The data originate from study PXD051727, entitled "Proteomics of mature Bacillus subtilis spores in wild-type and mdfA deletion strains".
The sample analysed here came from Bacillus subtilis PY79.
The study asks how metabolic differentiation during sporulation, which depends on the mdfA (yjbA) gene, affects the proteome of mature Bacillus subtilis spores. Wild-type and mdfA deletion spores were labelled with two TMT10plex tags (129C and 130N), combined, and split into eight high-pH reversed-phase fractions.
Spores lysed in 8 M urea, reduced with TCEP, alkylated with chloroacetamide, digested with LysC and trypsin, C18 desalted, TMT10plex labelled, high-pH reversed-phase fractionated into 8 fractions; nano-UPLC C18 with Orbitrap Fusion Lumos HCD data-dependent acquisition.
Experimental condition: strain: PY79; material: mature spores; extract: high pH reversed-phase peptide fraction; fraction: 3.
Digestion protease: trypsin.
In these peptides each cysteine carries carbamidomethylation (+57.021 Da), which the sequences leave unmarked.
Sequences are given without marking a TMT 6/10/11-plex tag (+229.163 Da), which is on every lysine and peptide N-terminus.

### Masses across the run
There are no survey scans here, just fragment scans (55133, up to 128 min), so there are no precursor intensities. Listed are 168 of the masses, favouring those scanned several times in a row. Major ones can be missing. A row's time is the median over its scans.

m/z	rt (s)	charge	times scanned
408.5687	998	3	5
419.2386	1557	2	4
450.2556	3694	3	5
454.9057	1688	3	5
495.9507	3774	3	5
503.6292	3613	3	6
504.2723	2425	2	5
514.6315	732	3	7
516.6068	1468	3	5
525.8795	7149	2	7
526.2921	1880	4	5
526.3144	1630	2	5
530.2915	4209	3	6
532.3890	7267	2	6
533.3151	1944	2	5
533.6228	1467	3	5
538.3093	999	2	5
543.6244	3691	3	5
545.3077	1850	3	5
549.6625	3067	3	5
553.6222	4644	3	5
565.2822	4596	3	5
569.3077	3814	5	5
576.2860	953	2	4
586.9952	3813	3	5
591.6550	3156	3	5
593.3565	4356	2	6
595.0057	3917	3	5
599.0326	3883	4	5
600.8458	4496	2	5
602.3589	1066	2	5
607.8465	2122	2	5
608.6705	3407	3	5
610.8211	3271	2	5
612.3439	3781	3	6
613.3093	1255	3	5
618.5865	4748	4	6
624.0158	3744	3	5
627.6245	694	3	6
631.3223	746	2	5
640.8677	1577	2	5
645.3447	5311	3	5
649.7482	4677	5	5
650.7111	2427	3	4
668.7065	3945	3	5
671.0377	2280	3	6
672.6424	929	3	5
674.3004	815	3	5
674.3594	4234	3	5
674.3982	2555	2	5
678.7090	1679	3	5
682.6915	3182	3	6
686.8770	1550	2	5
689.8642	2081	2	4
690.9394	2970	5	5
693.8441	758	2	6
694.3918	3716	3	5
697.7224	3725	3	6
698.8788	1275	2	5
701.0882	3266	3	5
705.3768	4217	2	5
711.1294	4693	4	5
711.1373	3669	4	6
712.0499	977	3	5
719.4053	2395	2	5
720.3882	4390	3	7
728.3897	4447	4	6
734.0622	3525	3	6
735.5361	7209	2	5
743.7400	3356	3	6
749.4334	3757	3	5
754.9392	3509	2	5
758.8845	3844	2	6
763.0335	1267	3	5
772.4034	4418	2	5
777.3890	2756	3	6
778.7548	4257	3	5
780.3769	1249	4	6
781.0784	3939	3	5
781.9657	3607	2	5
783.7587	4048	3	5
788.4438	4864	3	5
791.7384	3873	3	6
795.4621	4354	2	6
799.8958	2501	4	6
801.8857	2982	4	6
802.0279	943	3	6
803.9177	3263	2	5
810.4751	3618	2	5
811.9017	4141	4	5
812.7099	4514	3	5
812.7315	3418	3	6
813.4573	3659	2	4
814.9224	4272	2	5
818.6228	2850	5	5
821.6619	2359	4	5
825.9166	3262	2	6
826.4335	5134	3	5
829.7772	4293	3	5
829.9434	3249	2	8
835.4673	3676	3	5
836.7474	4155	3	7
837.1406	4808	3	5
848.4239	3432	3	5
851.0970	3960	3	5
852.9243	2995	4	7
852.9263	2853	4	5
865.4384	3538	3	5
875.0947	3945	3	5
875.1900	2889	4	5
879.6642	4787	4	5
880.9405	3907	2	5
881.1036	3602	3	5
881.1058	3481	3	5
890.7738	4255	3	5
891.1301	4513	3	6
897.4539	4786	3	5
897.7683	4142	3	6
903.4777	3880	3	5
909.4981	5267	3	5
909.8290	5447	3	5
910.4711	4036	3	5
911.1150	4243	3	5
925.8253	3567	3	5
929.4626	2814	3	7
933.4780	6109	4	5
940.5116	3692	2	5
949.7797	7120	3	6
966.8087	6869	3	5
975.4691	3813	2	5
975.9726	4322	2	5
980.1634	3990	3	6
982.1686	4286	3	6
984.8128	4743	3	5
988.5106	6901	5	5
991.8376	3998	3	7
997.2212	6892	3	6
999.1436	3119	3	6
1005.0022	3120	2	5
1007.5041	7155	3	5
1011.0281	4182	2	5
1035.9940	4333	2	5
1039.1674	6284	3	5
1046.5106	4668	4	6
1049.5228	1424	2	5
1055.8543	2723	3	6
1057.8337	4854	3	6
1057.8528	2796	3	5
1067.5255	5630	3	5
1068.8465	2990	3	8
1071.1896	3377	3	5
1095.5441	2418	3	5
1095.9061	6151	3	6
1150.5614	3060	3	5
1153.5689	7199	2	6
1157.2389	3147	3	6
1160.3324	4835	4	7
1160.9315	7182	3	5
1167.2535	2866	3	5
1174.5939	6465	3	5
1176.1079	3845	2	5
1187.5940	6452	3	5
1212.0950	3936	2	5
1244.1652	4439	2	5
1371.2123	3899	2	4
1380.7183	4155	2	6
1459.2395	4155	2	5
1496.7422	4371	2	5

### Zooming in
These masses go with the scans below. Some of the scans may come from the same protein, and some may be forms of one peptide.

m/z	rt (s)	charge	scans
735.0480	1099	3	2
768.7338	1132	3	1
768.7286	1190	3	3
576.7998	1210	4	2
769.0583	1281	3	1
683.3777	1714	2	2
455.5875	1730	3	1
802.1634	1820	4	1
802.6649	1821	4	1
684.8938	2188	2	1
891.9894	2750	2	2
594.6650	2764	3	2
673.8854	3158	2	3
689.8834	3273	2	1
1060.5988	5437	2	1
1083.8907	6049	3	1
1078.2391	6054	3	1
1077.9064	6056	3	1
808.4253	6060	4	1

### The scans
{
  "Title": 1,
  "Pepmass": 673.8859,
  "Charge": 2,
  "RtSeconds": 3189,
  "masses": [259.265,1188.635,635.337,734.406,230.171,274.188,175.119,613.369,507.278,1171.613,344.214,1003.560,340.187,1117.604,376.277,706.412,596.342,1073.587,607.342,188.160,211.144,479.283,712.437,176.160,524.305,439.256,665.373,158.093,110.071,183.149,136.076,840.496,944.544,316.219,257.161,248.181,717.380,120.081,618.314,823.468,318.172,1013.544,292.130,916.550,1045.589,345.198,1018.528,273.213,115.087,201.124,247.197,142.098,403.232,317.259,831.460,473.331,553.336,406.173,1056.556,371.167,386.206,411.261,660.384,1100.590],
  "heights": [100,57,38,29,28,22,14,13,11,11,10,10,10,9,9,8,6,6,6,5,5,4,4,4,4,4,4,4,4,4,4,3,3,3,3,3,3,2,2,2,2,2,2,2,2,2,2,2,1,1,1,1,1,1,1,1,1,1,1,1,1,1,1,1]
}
Candidates:
1. NYQVPLEVR (almost certain, 99%)
Peak identities: 175.119 y1, 274.188 y2, 403.232 y3, 613.369 y5, 712.437 y6, 840.496 y7, 1003.560 y8, 344.214 b1, 507.278 b2, 635.337 b3, 734.406 b4, 831.460 b5, 944.544 b6, 1073.587 b7, 158.093 y1-NH3, 257.161 y2-NH3, 386.206 y3-NH3, 596.342 y5-NH3, 823.468 y7-NH3, 618.314 b3-NH3, 717.380 b4-NH3, 1056.556 b7-NH3, 316.219 a1, 479.283 a2, 607.342 a3, 706.412 a4, 916.550 a6, 1045.589 a7, 665.373 precursor-NH3++, 183.149 PL-CO internal, 211.144 PL internal, 292.130 YQ internal, 340.187 PLE internal, 439.256 VPLE internal, 136.076 imm(Y), 230.171 intact tag

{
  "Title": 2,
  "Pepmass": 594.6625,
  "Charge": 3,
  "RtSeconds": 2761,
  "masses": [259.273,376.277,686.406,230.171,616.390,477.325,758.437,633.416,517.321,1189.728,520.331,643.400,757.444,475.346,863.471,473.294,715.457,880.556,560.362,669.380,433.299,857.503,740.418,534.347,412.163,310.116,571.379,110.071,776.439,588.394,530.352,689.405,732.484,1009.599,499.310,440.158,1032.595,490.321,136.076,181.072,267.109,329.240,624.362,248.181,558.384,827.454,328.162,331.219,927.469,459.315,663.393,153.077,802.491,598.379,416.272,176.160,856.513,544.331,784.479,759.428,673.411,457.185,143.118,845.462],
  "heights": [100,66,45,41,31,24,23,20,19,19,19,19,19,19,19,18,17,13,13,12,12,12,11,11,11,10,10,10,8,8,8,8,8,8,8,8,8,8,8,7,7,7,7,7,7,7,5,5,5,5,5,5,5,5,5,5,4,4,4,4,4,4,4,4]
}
Candidates:
1. VSTVVSENDM[Oxidation]VK (almost certain, 99%)
Peak identities: 376.277 y1, 475.346 y2, 329.240 b1, 416.272 b2, 517.321 b3, 616.390 b4, 715.457 b5, 802.491 b6, 558.384 y3-CH4SO, 673.411 y4-CH4SO, 499.310 b3-H2O, 598.379 b4-H2O, 784.479 b6-H2O, 588.394 a4, 230.171 intact tag

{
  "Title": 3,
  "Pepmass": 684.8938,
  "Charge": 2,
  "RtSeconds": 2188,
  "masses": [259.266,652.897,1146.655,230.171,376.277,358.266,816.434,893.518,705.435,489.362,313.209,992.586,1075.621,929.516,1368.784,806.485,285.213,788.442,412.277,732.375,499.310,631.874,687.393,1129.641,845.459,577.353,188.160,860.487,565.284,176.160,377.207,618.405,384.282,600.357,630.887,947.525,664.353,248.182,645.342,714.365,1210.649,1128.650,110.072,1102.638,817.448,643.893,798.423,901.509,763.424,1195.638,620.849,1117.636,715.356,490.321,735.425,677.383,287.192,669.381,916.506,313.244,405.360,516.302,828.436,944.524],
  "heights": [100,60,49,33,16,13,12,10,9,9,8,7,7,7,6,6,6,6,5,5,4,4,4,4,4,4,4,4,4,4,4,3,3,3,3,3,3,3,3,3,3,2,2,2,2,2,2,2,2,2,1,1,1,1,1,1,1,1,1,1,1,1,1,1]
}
Candidates:
1. M[Oxidation]VSTSEIK (highly likely, 90%)
Peak identities: 376.277 y1, 489.362 y2, 618.405 y3, 705.435 y4, 806.485 y5, 893.518 y6, 992.586 y7, 377.207 b1, 664.353 b4, 358.266 y1-H2O, 412.277 b2-CH4SO, 499.310 b3-CH4SO, 600.357 b4-CH4SO, 687.393 b5-CH4SO, 816.434 b6-CH4SO, 929.516 b7-CH4SO, 652.897 precursor-CH4SO++, 1368.784 precursor, 230.171 intact tag

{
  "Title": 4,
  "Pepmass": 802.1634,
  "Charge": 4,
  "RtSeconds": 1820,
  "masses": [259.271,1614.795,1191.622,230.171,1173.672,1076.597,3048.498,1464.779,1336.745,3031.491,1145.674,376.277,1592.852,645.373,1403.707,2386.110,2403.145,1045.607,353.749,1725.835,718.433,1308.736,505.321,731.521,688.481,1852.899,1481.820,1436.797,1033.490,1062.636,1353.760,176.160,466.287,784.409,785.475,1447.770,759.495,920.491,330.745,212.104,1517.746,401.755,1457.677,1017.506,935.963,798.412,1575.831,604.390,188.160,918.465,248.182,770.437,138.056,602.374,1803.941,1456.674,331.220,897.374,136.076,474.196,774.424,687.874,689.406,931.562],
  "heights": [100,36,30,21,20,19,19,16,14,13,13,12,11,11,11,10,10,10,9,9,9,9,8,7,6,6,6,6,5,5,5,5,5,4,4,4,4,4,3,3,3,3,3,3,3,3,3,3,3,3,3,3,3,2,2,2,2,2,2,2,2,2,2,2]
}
Candidates:
1. TKNQNQYQQPNPDDRSDNVEK (almost certain, 99%)
Peak identities: 376.277 y1, 505.321 y2, 604.390 y3, 718.433 y4, 920.491 y6, 1076.597 y7, 1191.622 y8, 1403.707 y10, 1517.746 y11, 1614.795 y12, 935.963 y14++, 331.220 b1, 688.481 b2, 1725.835 y13-NH3, 1852.899 y14-H2O, 474.196 DDRS internal, 136.076 imm(Y), 230.171 intact tag

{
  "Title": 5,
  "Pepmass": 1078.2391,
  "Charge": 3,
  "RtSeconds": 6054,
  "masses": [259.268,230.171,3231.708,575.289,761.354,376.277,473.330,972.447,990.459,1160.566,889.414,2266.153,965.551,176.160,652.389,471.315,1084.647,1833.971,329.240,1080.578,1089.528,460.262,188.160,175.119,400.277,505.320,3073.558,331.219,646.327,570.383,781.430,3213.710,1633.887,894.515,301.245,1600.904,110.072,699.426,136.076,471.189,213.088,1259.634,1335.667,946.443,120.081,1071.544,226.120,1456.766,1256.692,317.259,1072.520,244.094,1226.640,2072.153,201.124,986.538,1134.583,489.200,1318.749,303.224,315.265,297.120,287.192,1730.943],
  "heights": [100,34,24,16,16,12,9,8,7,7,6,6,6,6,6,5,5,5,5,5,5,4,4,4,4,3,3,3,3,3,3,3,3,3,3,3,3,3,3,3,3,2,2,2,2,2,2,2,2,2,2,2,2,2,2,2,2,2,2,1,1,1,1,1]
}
Candidates:
1. TEDADQTVAVLEEYKDALEFEK picked at isotope +2 (almost certain, 99%)
Peak identities: 376.277 y1, 505.320 y2, 652.389 y3, 781.430 y4, 894.515 y5, 965.551 y6, 1080.578 y7, 1600.904 y9, 986.538 y12++, 331.219 b1, 460.262 b2, 575.289 b3, 646.327 b4, 761.354 b5, 889.414 b6, 990.459 b7, 1089.528 b8, 1160.566 b9, 1259.634 b10, 2266.153 b16, 972.447 b7-H2O, 303.224 a1, 120.081 imm(F), 136.076 imm(Y), 230.171 intact tag

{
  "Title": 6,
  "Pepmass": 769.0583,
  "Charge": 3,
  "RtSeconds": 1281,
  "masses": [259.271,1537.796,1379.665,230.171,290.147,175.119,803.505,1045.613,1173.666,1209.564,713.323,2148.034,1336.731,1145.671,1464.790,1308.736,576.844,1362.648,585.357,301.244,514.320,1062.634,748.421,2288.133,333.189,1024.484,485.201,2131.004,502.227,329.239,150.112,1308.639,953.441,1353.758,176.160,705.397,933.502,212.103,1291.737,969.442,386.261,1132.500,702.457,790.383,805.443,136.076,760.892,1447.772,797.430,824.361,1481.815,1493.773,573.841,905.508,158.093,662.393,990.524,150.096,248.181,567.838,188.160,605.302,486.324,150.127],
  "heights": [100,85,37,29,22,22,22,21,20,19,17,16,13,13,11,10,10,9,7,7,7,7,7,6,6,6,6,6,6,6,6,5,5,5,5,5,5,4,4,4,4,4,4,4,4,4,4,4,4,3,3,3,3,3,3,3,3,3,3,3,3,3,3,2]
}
Candidates:
1. TKN[Deamidated]QNQYQQPNPDDR (highly likely, 95%)
Peak identities: 175.119 y1, 290.147 y2, 502.227 y4, 713.323 y6, 969.442 y8, 1132.500 y9, 803.505 b3, 1045.613 b5, 1173.666 b6, 1336.731 b7, 1464.790 b8, 158.093 y1-NH3, 485.201 y4-NH3, 824.361 y7-NH3, 1447.772 b8-NH3, 1145.671 a6, 1308.736 a7, 136.076 imm(Y), 230.171 intact tag

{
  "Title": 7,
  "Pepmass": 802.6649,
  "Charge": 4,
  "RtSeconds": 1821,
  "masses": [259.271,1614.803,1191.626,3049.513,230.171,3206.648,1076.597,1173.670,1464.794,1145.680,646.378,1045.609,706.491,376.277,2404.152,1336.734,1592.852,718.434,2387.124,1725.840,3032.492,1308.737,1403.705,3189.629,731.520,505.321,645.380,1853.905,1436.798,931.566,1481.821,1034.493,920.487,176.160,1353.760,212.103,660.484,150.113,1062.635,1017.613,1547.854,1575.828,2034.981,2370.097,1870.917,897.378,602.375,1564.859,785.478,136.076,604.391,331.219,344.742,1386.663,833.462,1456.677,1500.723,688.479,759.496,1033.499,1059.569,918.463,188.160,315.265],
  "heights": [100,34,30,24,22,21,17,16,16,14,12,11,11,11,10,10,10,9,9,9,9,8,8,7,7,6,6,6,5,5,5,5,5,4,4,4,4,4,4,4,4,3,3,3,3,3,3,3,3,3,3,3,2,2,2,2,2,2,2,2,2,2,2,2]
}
Candidates:
1. TKNQ[Deamidated]NQYQQPNPDDRSDNVEK picked at isotope +1 (highly likely, 90%)
Peak identities: 376.277 y1, 505.321 y2, 604.391 y3, 718.434 y4, 833.462 y5, 920.487 y6, 1076.597 y7, 1191.626 y8, 1403.705 y10, 1614.803 y12, 1870.917 y14, 331.219 b1, 688.479 b2, 344.742 b2++, 931.566 b4, 1045.609 b5, 1173.670 b6, 1336.734 b7, 1464.794 b8, 1592.852 b9, 1059.569 y7-NH3, 1500.723 y11-NH3, 1725.840 y13-NH3, 1853.905 y14-NH3, 2387.124 y18-H2O, 1575.828 b9-NH3, 660.484 a2, 1017.613 a5, 1145.680 a6, 1308.737 a7, 1436.798 a8, 1564.859 a9, 3206.648 precursor, 212.103 PN internal, 136.076 imm(Y), 230.171 intact tag

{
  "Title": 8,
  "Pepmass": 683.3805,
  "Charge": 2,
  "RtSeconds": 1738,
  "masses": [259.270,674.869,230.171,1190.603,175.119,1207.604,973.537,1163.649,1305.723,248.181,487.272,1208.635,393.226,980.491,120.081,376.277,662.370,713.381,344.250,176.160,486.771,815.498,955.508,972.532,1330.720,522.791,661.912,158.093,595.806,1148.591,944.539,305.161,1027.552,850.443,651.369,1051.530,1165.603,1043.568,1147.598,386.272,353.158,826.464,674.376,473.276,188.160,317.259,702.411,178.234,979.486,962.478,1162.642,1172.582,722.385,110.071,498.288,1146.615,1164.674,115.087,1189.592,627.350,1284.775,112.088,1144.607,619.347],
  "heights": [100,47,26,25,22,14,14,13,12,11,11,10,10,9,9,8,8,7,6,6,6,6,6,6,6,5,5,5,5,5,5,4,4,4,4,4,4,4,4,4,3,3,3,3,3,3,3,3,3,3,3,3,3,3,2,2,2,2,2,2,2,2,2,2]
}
Candidates:
1. REQSIEAFR picked at isotope +1 (almost certain, 99%)
Peak identities: 175.119 y1, 393.226 y3, 722.385 y6, 850.443 y7, 979.486 y8, 386.272 b1, 972.532 b6, 486.771 b6++, 1043.568 b7, 158.093 y1-NH3, 305.161 y2-NH3, 498.288 b2-NH3, 713.381 b4-NH3, 826.464 b5-NH3, 955.508 b6-NH3, 944.539 a6, 112.088 imm(R-NH3), 120.081 imm(F), 230.171 intact tag, 487.272 b6++ M+1, 973.537 b6 M+1, 980.491 y8 M+1

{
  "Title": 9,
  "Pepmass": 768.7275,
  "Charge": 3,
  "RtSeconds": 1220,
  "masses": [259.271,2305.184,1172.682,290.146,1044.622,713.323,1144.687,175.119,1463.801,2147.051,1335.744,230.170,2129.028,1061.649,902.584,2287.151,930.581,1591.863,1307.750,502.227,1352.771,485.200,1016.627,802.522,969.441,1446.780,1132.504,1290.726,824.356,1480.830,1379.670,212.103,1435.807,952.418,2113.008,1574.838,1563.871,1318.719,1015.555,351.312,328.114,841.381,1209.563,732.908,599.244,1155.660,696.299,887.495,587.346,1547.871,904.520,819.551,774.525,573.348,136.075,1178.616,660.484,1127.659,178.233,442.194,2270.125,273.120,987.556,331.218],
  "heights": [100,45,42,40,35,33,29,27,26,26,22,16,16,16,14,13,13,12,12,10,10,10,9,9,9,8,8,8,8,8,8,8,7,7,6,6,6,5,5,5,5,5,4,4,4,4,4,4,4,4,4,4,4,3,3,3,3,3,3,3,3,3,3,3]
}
Compared with scan 6, the neutral mass is about 0.99 Da lighter. Shared peaks include that scan's y1, y2, y4, y6, y8 and y9. Moved by the same mass: scan 6's b3 to 802.522, b5 to 1044.622, b6 to 1172.682, b7 to 1335.744, b8 to 1463.801.
Candidates:
1. TKNQNQYQQPNPDDR (almost certain, 99%)
Peak identities: 175.119 y1, 290.146 y2, 502.227 y4, 713.323 y6, 841.381 y7, 969.441 y8, 1132.504 y9, 331.218 b1, 802.522 b3, 930.581 b4, 1044.622 b5, 1172.682 b6, 1335.744 b7, 1463.801 b8, 1591.863 b9, 273.120 y2-NH3, 485.200 y4-NH3, 599.244 y5-NH3, 696.299 y6-NH3, 824.356 y7-NH3, 952.418 y8-NH3, 1155.660 b6-NH3, 1318.719 b7-NH3, 1446.780 b8-NH3, 1574.838 b9-NH3, 660.484 a2, 774.525 a3, 902.584 a4, 1016.627 a5, 1144.687 a6, 1307.750 a7, 1435.807 a8, 1563.871 a9, 212.103 PN internal, 328.114 PDD internal, 136.075 imm(Y), 230.170 intact tag

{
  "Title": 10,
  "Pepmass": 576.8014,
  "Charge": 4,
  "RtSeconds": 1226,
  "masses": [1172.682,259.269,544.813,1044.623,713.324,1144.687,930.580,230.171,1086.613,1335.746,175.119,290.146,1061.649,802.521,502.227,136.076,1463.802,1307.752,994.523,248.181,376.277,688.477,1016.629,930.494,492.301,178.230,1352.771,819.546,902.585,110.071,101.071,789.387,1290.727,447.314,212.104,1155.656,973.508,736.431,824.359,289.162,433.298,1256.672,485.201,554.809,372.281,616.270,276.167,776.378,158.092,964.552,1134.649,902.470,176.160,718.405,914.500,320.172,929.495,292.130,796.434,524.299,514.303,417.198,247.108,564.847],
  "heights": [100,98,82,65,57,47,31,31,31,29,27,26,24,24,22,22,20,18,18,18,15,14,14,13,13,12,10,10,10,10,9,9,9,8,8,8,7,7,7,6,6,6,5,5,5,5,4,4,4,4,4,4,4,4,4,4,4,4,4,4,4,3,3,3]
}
The same neutral mass as scan 9, at another charge and at about the same time. Shared peaks include that scan's b5, b6, b7, b8, y1, y2, y4 and y6.
Candidates:
1. TKNQNQYQQPNPDDR (almost certain, 99%)
Peak identities: 175.119 y1, 290.146 y2, 502.227 y4, 616.270 y5, 713.324 y6, 688.477 b2, 802.521 b3, 930.580 b4, 1044.623 b5, 1172.682 b6, 1335.746 b7, 1463.802 b8, 796.434 b9++, 158.092 y1-NH3, 485.201 y4-NH3, 824.359 y7-NH3, 514.303 b5-NH3++, 1155.656 b6-NH3, 902.585 a4, 1016.629 a5, 1144.687 a6, 1307.752 a7, 212.104 PN internal, 292.130 QY internal, 101.071 imm(Q), 136.076 imm(Y), 230.171 intact tag

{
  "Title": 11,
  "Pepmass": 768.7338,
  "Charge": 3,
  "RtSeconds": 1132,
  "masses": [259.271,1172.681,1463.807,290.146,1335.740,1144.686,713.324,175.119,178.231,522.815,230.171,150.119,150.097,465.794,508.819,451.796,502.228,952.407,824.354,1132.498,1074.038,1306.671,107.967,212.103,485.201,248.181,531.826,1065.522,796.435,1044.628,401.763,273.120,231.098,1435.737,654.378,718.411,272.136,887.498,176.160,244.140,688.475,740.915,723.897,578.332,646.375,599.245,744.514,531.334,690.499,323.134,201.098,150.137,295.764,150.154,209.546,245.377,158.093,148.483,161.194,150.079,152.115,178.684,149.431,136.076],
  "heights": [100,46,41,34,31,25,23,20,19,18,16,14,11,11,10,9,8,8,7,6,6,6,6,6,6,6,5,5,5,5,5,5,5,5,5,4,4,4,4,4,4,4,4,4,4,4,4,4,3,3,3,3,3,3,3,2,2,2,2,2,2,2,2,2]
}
The same neutral mass as scan 10, at another charge, but 2 min earlier. Shared peaks include scan 10's b6, b7, b8, b9++, y1, y2, y4 and y6.
Candidates:
1. TKNQNQYQQPNPDDR (highly likely, 90%)
Peak identities: 175.119 y1, 290.146 y2, 502.228 y4, 713.324 y6, 1132.498 y9, 688.475 b2, 401.763 b3++, 465.794 b4++, 1044.628 b5, 522.815 b5++, 1172.681 b6, 1335.740 b7, 1463.807 b8, 796.435 b9++, 158.093 y1-NH3, 272.136 y2-H2O, 273.120 y2-NH3, 485.201 y4-NH3, 599.245 y5-NH3, 824.354 y7-NH3, 952.407 y8-NH3, 578.332 b6-NH3++, 723.897 b8-NH3++, 1144.686 a6, 212.103 PN internal, 136.076 imm(Y), 230.171 intact tag

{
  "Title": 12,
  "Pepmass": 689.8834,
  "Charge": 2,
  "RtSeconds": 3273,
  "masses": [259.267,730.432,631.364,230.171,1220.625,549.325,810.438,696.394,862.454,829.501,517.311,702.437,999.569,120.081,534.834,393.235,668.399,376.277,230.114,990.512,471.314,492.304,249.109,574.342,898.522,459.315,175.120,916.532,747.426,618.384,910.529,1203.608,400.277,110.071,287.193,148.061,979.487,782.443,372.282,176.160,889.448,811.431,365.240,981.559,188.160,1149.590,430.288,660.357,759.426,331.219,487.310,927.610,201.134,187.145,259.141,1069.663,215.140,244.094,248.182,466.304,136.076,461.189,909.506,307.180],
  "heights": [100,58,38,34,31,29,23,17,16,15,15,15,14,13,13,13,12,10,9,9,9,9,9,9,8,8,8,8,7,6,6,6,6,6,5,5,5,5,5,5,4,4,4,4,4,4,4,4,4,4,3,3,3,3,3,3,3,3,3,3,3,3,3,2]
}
Candidates:
1. GIAFEDQITR (highly likely, 95%)
Peak identities: 175.120 y1, 517.311 y4, 979.487 y8, 287.193 b1, 400.277 b2, 471.314 b3, 618.384 b4, 747.426 b5, 862.454 b6, 990.512 b7, 259.141 y2-NH3, 372.282 a2, 120.081 imm(F), 230.171 intact tag
Further peaks fit a co-eluting peptide: TVGSGVVSTITE, 2+, precursor 689.88. Ions: 148.061 y1, 249.109 y2, 430.288 b2, 487.310 b3, 574.342 b4, 631.364 b5, 730.432 b6, 829.501 b7, 916.532 b8

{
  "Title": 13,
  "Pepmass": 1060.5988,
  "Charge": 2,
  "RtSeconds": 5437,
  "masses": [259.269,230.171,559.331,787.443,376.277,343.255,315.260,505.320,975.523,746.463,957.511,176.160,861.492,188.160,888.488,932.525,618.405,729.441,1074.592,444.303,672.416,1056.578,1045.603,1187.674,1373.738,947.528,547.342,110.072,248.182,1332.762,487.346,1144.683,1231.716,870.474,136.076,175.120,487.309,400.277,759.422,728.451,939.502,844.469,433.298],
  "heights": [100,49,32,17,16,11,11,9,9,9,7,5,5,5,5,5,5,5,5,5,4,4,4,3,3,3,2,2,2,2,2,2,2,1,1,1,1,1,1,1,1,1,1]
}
Candidates:
1. ITDIDTSVLADQLEK picked at isotope +1 (almost certain, 99%)
Peak identities: 376.277 y1, 505.320 y2, 618.405 y3, 746.463 y4, 861.492 y5, 932.525 y6, 1045.603 y7, 1144.683 y8, 1231.716 y9, 1332.762 y10, 343.255 b1, 444.303 b2, 559.331 b3, 672.416 b4, 787.443 b5, 888.488 b6, 975.523 b7, 1074.592 b8, 1187.674 b9, 1373.738 b11, 487.309 y2-H2O, 728.451 y4-H2O, 729.441 y4-NH3, 844.469 y5-NH3, 870.474 b6-H2O, 957.511 b7-H2O, 1056.578 b8-H2O, 315.260 a1, 947.528 a7, 230.171 intact tag

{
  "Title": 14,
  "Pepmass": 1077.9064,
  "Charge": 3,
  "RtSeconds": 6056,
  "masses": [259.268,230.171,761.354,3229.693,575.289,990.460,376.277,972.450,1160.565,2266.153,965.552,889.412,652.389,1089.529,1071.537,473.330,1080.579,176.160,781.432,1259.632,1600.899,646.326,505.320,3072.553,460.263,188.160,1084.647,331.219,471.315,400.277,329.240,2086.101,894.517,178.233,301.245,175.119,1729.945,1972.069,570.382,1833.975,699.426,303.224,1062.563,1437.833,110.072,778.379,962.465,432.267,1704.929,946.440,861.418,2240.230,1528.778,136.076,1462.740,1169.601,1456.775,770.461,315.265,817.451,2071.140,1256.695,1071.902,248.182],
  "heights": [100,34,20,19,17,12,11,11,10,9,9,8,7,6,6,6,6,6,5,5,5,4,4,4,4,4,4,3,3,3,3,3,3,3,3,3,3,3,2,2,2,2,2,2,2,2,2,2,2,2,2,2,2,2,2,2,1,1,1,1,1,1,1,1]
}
Candidates:
1. TEDADQTVAVLEEYKDALEFEK picked at isotope +1 (almost certain, 99%)
Peak identities: 376.277 y1, 505.320 y2, 652.389 y3, 781.432 y4, 894.517 y5, 965.552 y6, 1080.579 y7, 1437.833 y8, 1600.899 y9, 1729.945 y10, 1972.069 y12, 2071.140 y13, 331.219 b1, 460.263 b2, 575.289 b3, 646.326 b4, 761.354 b5, 889.412 b6, 990.460 b7, 1089.529 b8, 1160.565 b9, 1259.632 b10, 2266.153 b16, 1062.563 y7-H2O, 972.450 b7-H2O, 303.224 a1, 432.267 a2, 861.418 a6, 962.465 a7, 1071.902 precursor-NH3+++, 136.076 imm(Y), 230.171 intact tag

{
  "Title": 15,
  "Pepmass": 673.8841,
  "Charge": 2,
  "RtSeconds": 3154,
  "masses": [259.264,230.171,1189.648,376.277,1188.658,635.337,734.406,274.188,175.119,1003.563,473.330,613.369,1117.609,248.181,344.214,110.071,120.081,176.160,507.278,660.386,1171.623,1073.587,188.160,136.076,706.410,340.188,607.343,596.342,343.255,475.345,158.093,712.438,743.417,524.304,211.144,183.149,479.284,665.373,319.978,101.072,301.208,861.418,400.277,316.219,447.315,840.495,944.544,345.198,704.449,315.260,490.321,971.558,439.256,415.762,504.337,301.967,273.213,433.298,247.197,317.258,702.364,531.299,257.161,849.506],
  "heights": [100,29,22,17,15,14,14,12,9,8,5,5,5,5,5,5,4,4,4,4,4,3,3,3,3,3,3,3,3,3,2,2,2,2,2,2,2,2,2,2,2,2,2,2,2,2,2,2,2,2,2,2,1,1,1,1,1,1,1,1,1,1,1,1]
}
Same precursor as scan 1. The peaks in common include scan 1's b6, b7, y1, y2, y5, y6, y7 and y8.
Candidates:
1. NYQVPLEVR (almost certain, 99%)
Peak identities: 175.119 y1, 274.188 y2, 613.369 y5, 712.438 y6, 840.495 y7, 1003.563 y8, 344.214 b1, 507.278 b2, 635.337 b3, 734.406 b4, 944.544 b6, 1073.587 b7, 158.093 y1-NH3, 257.161 y2-NH3, 596.342 y5-NH3, 316.219 a1, 479.284 a2, 607.343 a3, 706.410 a4, 665.373 precursor-NH3++, 340.188 PLE internal, 439.256 VPLE internal, 101.072 imm(Q), 136.076 imm(Y), 230.171 intact tag

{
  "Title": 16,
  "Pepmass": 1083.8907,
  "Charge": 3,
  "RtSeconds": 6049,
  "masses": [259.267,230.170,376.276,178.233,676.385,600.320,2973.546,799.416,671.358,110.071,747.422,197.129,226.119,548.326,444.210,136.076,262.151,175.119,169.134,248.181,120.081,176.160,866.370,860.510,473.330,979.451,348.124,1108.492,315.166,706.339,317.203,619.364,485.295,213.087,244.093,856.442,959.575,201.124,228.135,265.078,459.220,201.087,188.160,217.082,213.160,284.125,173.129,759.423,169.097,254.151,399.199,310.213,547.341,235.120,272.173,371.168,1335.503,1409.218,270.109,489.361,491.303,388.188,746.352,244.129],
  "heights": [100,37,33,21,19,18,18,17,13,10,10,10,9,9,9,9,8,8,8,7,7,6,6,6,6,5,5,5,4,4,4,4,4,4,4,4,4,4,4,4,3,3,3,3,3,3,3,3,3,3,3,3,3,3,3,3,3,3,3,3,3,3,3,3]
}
Candidates: unidentified

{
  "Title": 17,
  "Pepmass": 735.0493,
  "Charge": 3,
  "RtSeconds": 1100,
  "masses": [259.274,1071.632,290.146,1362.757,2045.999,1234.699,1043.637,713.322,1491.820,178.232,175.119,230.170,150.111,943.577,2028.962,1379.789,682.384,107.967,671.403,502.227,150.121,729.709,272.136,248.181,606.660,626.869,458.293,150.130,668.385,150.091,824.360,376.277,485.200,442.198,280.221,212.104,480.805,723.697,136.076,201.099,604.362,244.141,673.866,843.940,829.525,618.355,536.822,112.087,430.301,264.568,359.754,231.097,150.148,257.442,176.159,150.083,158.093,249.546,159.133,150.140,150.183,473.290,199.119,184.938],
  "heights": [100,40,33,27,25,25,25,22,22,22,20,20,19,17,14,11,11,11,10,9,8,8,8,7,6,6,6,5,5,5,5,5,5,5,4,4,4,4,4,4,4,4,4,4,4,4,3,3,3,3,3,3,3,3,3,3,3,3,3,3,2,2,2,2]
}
Against scan 9, the neutral mass is about 101.03 Da lighter. Recurring here: that scan's y1, y2, y4 and y6. Moved by the same mass: that scan's b5 to 943.577 (b4 here), b6 to 1071.632 (b5 here), b7 to 1234.699 (b6 here), b8 to 1362.757 (b7 here).
Candidates:
1. KNQNQYQQPNPDDR (almost certain, 99%)
Peak identities: 175.119 y1, 290.146 y2, 502.227 y4, 713.322 y6, 829.525 b3, 943.577 b4, 1071.632 b5, 1234.699 b6, 1362.757 b7, 158.093 y1-NH3, 272.136 y2-H2O, 485.200 y4-NH3, 824.360 y7-NH3, 1043.637 a5, 112.087 imm(R-NH3), 136.076 imm(Y), 230.170 intact tag

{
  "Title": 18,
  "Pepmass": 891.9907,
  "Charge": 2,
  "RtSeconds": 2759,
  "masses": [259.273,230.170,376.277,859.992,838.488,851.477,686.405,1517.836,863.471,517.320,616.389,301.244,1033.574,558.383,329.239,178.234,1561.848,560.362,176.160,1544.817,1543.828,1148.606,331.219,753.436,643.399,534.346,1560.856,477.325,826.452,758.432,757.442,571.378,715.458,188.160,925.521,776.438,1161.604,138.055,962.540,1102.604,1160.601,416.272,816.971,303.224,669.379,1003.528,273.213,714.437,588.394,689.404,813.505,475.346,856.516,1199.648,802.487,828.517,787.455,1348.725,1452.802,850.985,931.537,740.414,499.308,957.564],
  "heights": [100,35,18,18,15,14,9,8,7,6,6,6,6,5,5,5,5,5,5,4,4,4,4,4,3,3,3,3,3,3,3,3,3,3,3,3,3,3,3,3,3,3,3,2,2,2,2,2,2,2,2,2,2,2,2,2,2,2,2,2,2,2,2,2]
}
Candidates:
1. VSTVVSENDM[Oxidation]VK picked at isotope +1 (highly likely, 90%)
Peak identities: 376.277 y1, 475.346 y2, 329.239 b1, 416.272 b2, 517.320 b3, 616.389 b4, 715.458 b5, 802.487 b6, 931.537 b7, 1160.601 b9, 558.383 y3-CH4SO, 787.455 y5-CH4SO, 1003.528 y7-CH4SO, 1102.604 y8-CH4SO, 499.308 b3-H2O, 301.244 a1, 588.394 a4, 230.170 intact tag, 1161.604 b9 M+1

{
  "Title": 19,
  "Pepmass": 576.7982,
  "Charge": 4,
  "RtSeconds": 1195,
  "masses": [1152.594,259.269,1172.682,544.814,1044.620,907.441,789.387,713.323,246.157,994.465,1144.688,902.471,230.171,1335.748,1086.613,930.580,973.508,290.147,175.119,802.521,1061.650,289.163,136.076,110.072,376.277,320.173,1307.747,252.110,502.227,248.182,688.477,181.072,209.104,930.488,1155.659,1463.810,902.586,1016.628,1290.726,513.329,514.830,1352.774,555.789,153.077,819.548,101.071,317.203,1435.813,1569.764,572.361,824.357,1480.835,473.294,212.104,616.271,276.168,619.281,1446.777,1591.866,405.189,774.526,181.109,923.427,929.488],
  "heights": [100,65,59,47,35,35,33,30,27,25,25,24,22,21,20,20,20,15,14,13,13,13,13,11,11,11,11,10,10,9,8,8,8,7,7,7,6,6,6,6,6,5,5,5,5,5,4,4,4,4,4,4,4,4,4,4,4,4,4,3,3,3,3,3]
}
The same neutral mass as scan 9, at another charge and at about the same time. Shared peaks include scan 9's b6, b7, b8, b9, y1, y2, y4 and y6.
Candidates:
1. TKNQNQYQQPNPDDR (almost certain, 99%)
Peak identities: 175.119 y1, 290.147 y2, 502.227 y4, 616.271 y5, 713.323 y6, 688.477 b2, 802.521 b3, 930.580 b4, 1044.620 b5, 1172.682 b6, 1335.748 b7, 1463.810 b8, 1591.866 b9, 824.357 y7-NH3, 1155.659 b6-NH3, 1446.777 b8-NH3, 774.526 a3, 902.586 a4, 1016.628 a5, 1144.688 a6, 1307.747 a7, 1435.813 a8, 1152.594 precursor++, 101.071 imm(Q), 136.076 imm(Y), 230.171 intact tag

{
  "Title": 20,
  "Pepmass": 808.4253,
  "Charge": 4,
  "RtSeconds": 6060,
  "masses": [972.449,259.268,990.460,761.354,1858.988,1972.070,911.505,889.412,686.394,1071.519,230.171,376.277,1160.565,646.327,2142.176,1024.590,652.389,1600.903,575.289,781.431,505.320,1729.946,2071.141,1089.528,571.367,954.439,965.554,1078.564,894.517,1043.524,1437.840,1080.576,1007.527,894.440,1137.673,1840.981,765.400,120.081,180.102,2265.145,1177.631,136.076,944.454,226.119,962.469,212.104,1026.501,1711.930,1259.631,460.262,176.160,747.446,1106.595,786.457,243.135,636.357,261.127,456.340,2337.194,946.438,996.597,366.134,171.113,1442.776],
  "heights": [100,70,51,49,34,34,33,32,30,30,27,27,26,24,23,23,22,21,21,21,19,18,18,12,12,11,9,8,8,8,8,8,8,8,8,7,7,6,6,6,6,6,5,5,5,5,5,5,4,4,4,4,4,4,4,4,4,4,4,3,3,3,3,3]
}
Candidates:
1. TEDADQTVAVLEEYKDALEFEK (almost certain, 99%)
Peak identities: 376.277 y1, 505.320 y2, 652.389 y3, 781.431 y4, 894.517 y5, 965.554 y6, 1080.576 y7, 1437.840 y8, 1600.903 y9, 1729.946 y10, 1858.988 y11, 1972.070 y12, 2071.141 y13, 2142.176 y14, 460.262 b2, 575.289 b3, 646.327 b4, 761.354 b5, 889.412 b6, 990.460 b7, 1089.528 b8, 1160.565 b9, 1259.631 b10, 2337.194 b17, 1711.930 y10-H2O, 1840.981 y11-H2O, 972.449 b7-H2O, 1071.519 b8-H2O, 962.469 a7, 171.113 VA internal, 243.135 LE internal, 636.357 YKD internal, 765.400 EYKD internal, 120.081 imm(F), 136.076 imm(Y), 230.171 intact tag

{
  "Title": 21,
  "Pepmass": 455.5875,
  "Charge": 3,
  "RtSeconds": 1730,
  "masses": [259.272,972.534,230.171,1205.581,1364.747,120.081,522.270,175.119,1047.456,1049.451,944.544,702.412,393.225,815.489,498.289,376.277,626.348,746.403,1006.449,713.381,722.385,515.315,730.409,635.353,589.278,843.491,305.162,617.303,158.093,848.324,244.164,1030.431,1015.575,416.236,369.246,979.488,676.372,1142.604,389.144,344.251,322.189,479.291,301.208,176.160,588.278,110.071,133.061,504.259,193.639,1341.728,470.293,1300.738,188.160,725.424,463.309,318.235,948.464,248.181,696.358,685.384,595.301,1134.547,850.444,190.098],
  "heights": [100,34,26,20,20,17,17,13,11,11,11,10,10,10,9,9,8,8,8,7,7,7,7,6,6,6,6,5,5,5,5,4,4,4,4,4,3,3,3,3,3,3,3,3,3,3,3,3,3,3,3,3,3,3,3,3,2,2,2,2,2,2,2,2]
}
Candidates:
1. REQSIEAFR (almost certain, 99%)
Peak identities: 175.119 y1, 322.189 y2, 393.225 y3, 522.270 y4, 635.353 y5, 722.385 y6, 850.444 y7, 979.488 y8, 193.639 b1++, 515.315 b2, 730.409 b4, 843.491 b5, 972.534 b6, 158.093 y1-NH3, 305.162 y2-NH3, 504.259 y4-H2O, 498.289 b2-NH3, 626.348 b3-NH3, 713.381 b4-NH3, 702.412 a4, 944.544 a6, 1364.747 precursor, 120.081 imm(F), 230.171 intact tag

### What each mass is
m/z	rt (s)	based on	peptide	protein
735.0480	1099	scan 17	KNQNQYQQPNPDDR	tlp
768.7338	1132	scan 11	TKNQNQYQQPNPDDR	tlp
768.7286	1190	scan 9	TKNQNQYQQPNPDDR	tlp
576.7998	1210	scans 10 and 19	TKNQNQYQQPNPDDR	tlp
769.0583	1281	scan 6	TKN[Deamidated]QNQYQQPNPDDR	tlp
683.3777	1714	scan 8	REQSIEAFR picked at isotope +1	tlp
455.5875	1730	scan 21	REQSIEAFR	tlp
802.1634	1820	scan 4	TKNQNQYQQPNPDDRSDNVEK	tlp
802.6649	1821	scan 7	TKNQ[Deamidated]NQYQQPNPDDRSDNVEK picked at isotope +1	tlp
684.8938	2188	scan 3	M[Oxidation]VSTSEIK	lysC
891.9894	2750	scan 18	VSTVVSENDM[Oxidation]VK picked at isotope +1	lysC
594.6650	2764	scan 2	VSTVVSENDM[Oxidation]VK	lysC
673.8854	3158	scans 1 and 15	NYQVPLEVR	lysC
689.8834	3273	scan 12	GIAFEDQITR	lysC
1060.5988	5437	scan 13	ITDIDTSVLADQLEK picked at isotope +1	lysC
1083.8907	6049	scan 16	unlabelled	-
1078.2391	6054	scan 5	TEDADQTVAVLEEYKDALEFEK picked at isotope +2	lysC
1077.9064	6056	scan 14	TEDADQTVAVLEEYKDALEFEK picked at isotope +1	lysC
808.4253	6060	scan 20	TEDADQTVAVLEEYKDALEFEK	lysC

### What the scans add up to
- Scans 1, 2, 3, 5, 12, 13, 14, 15, 18 and 20: 6 peptides of Aspartokinase 2 (lysC, P08495). These scans cover residues 113-127, 221-229, 254-263, 310-331 and 371-390 of its 408 residues.
- Scans 4, 6, 7, 8, 9, 10, 11, 17, 19 and 21: 4 peptides of Small, acid-soluble spore protein Tlp (tlp, Q45060). These scans cover residues 2-22 and 59-67 of its 83 residues.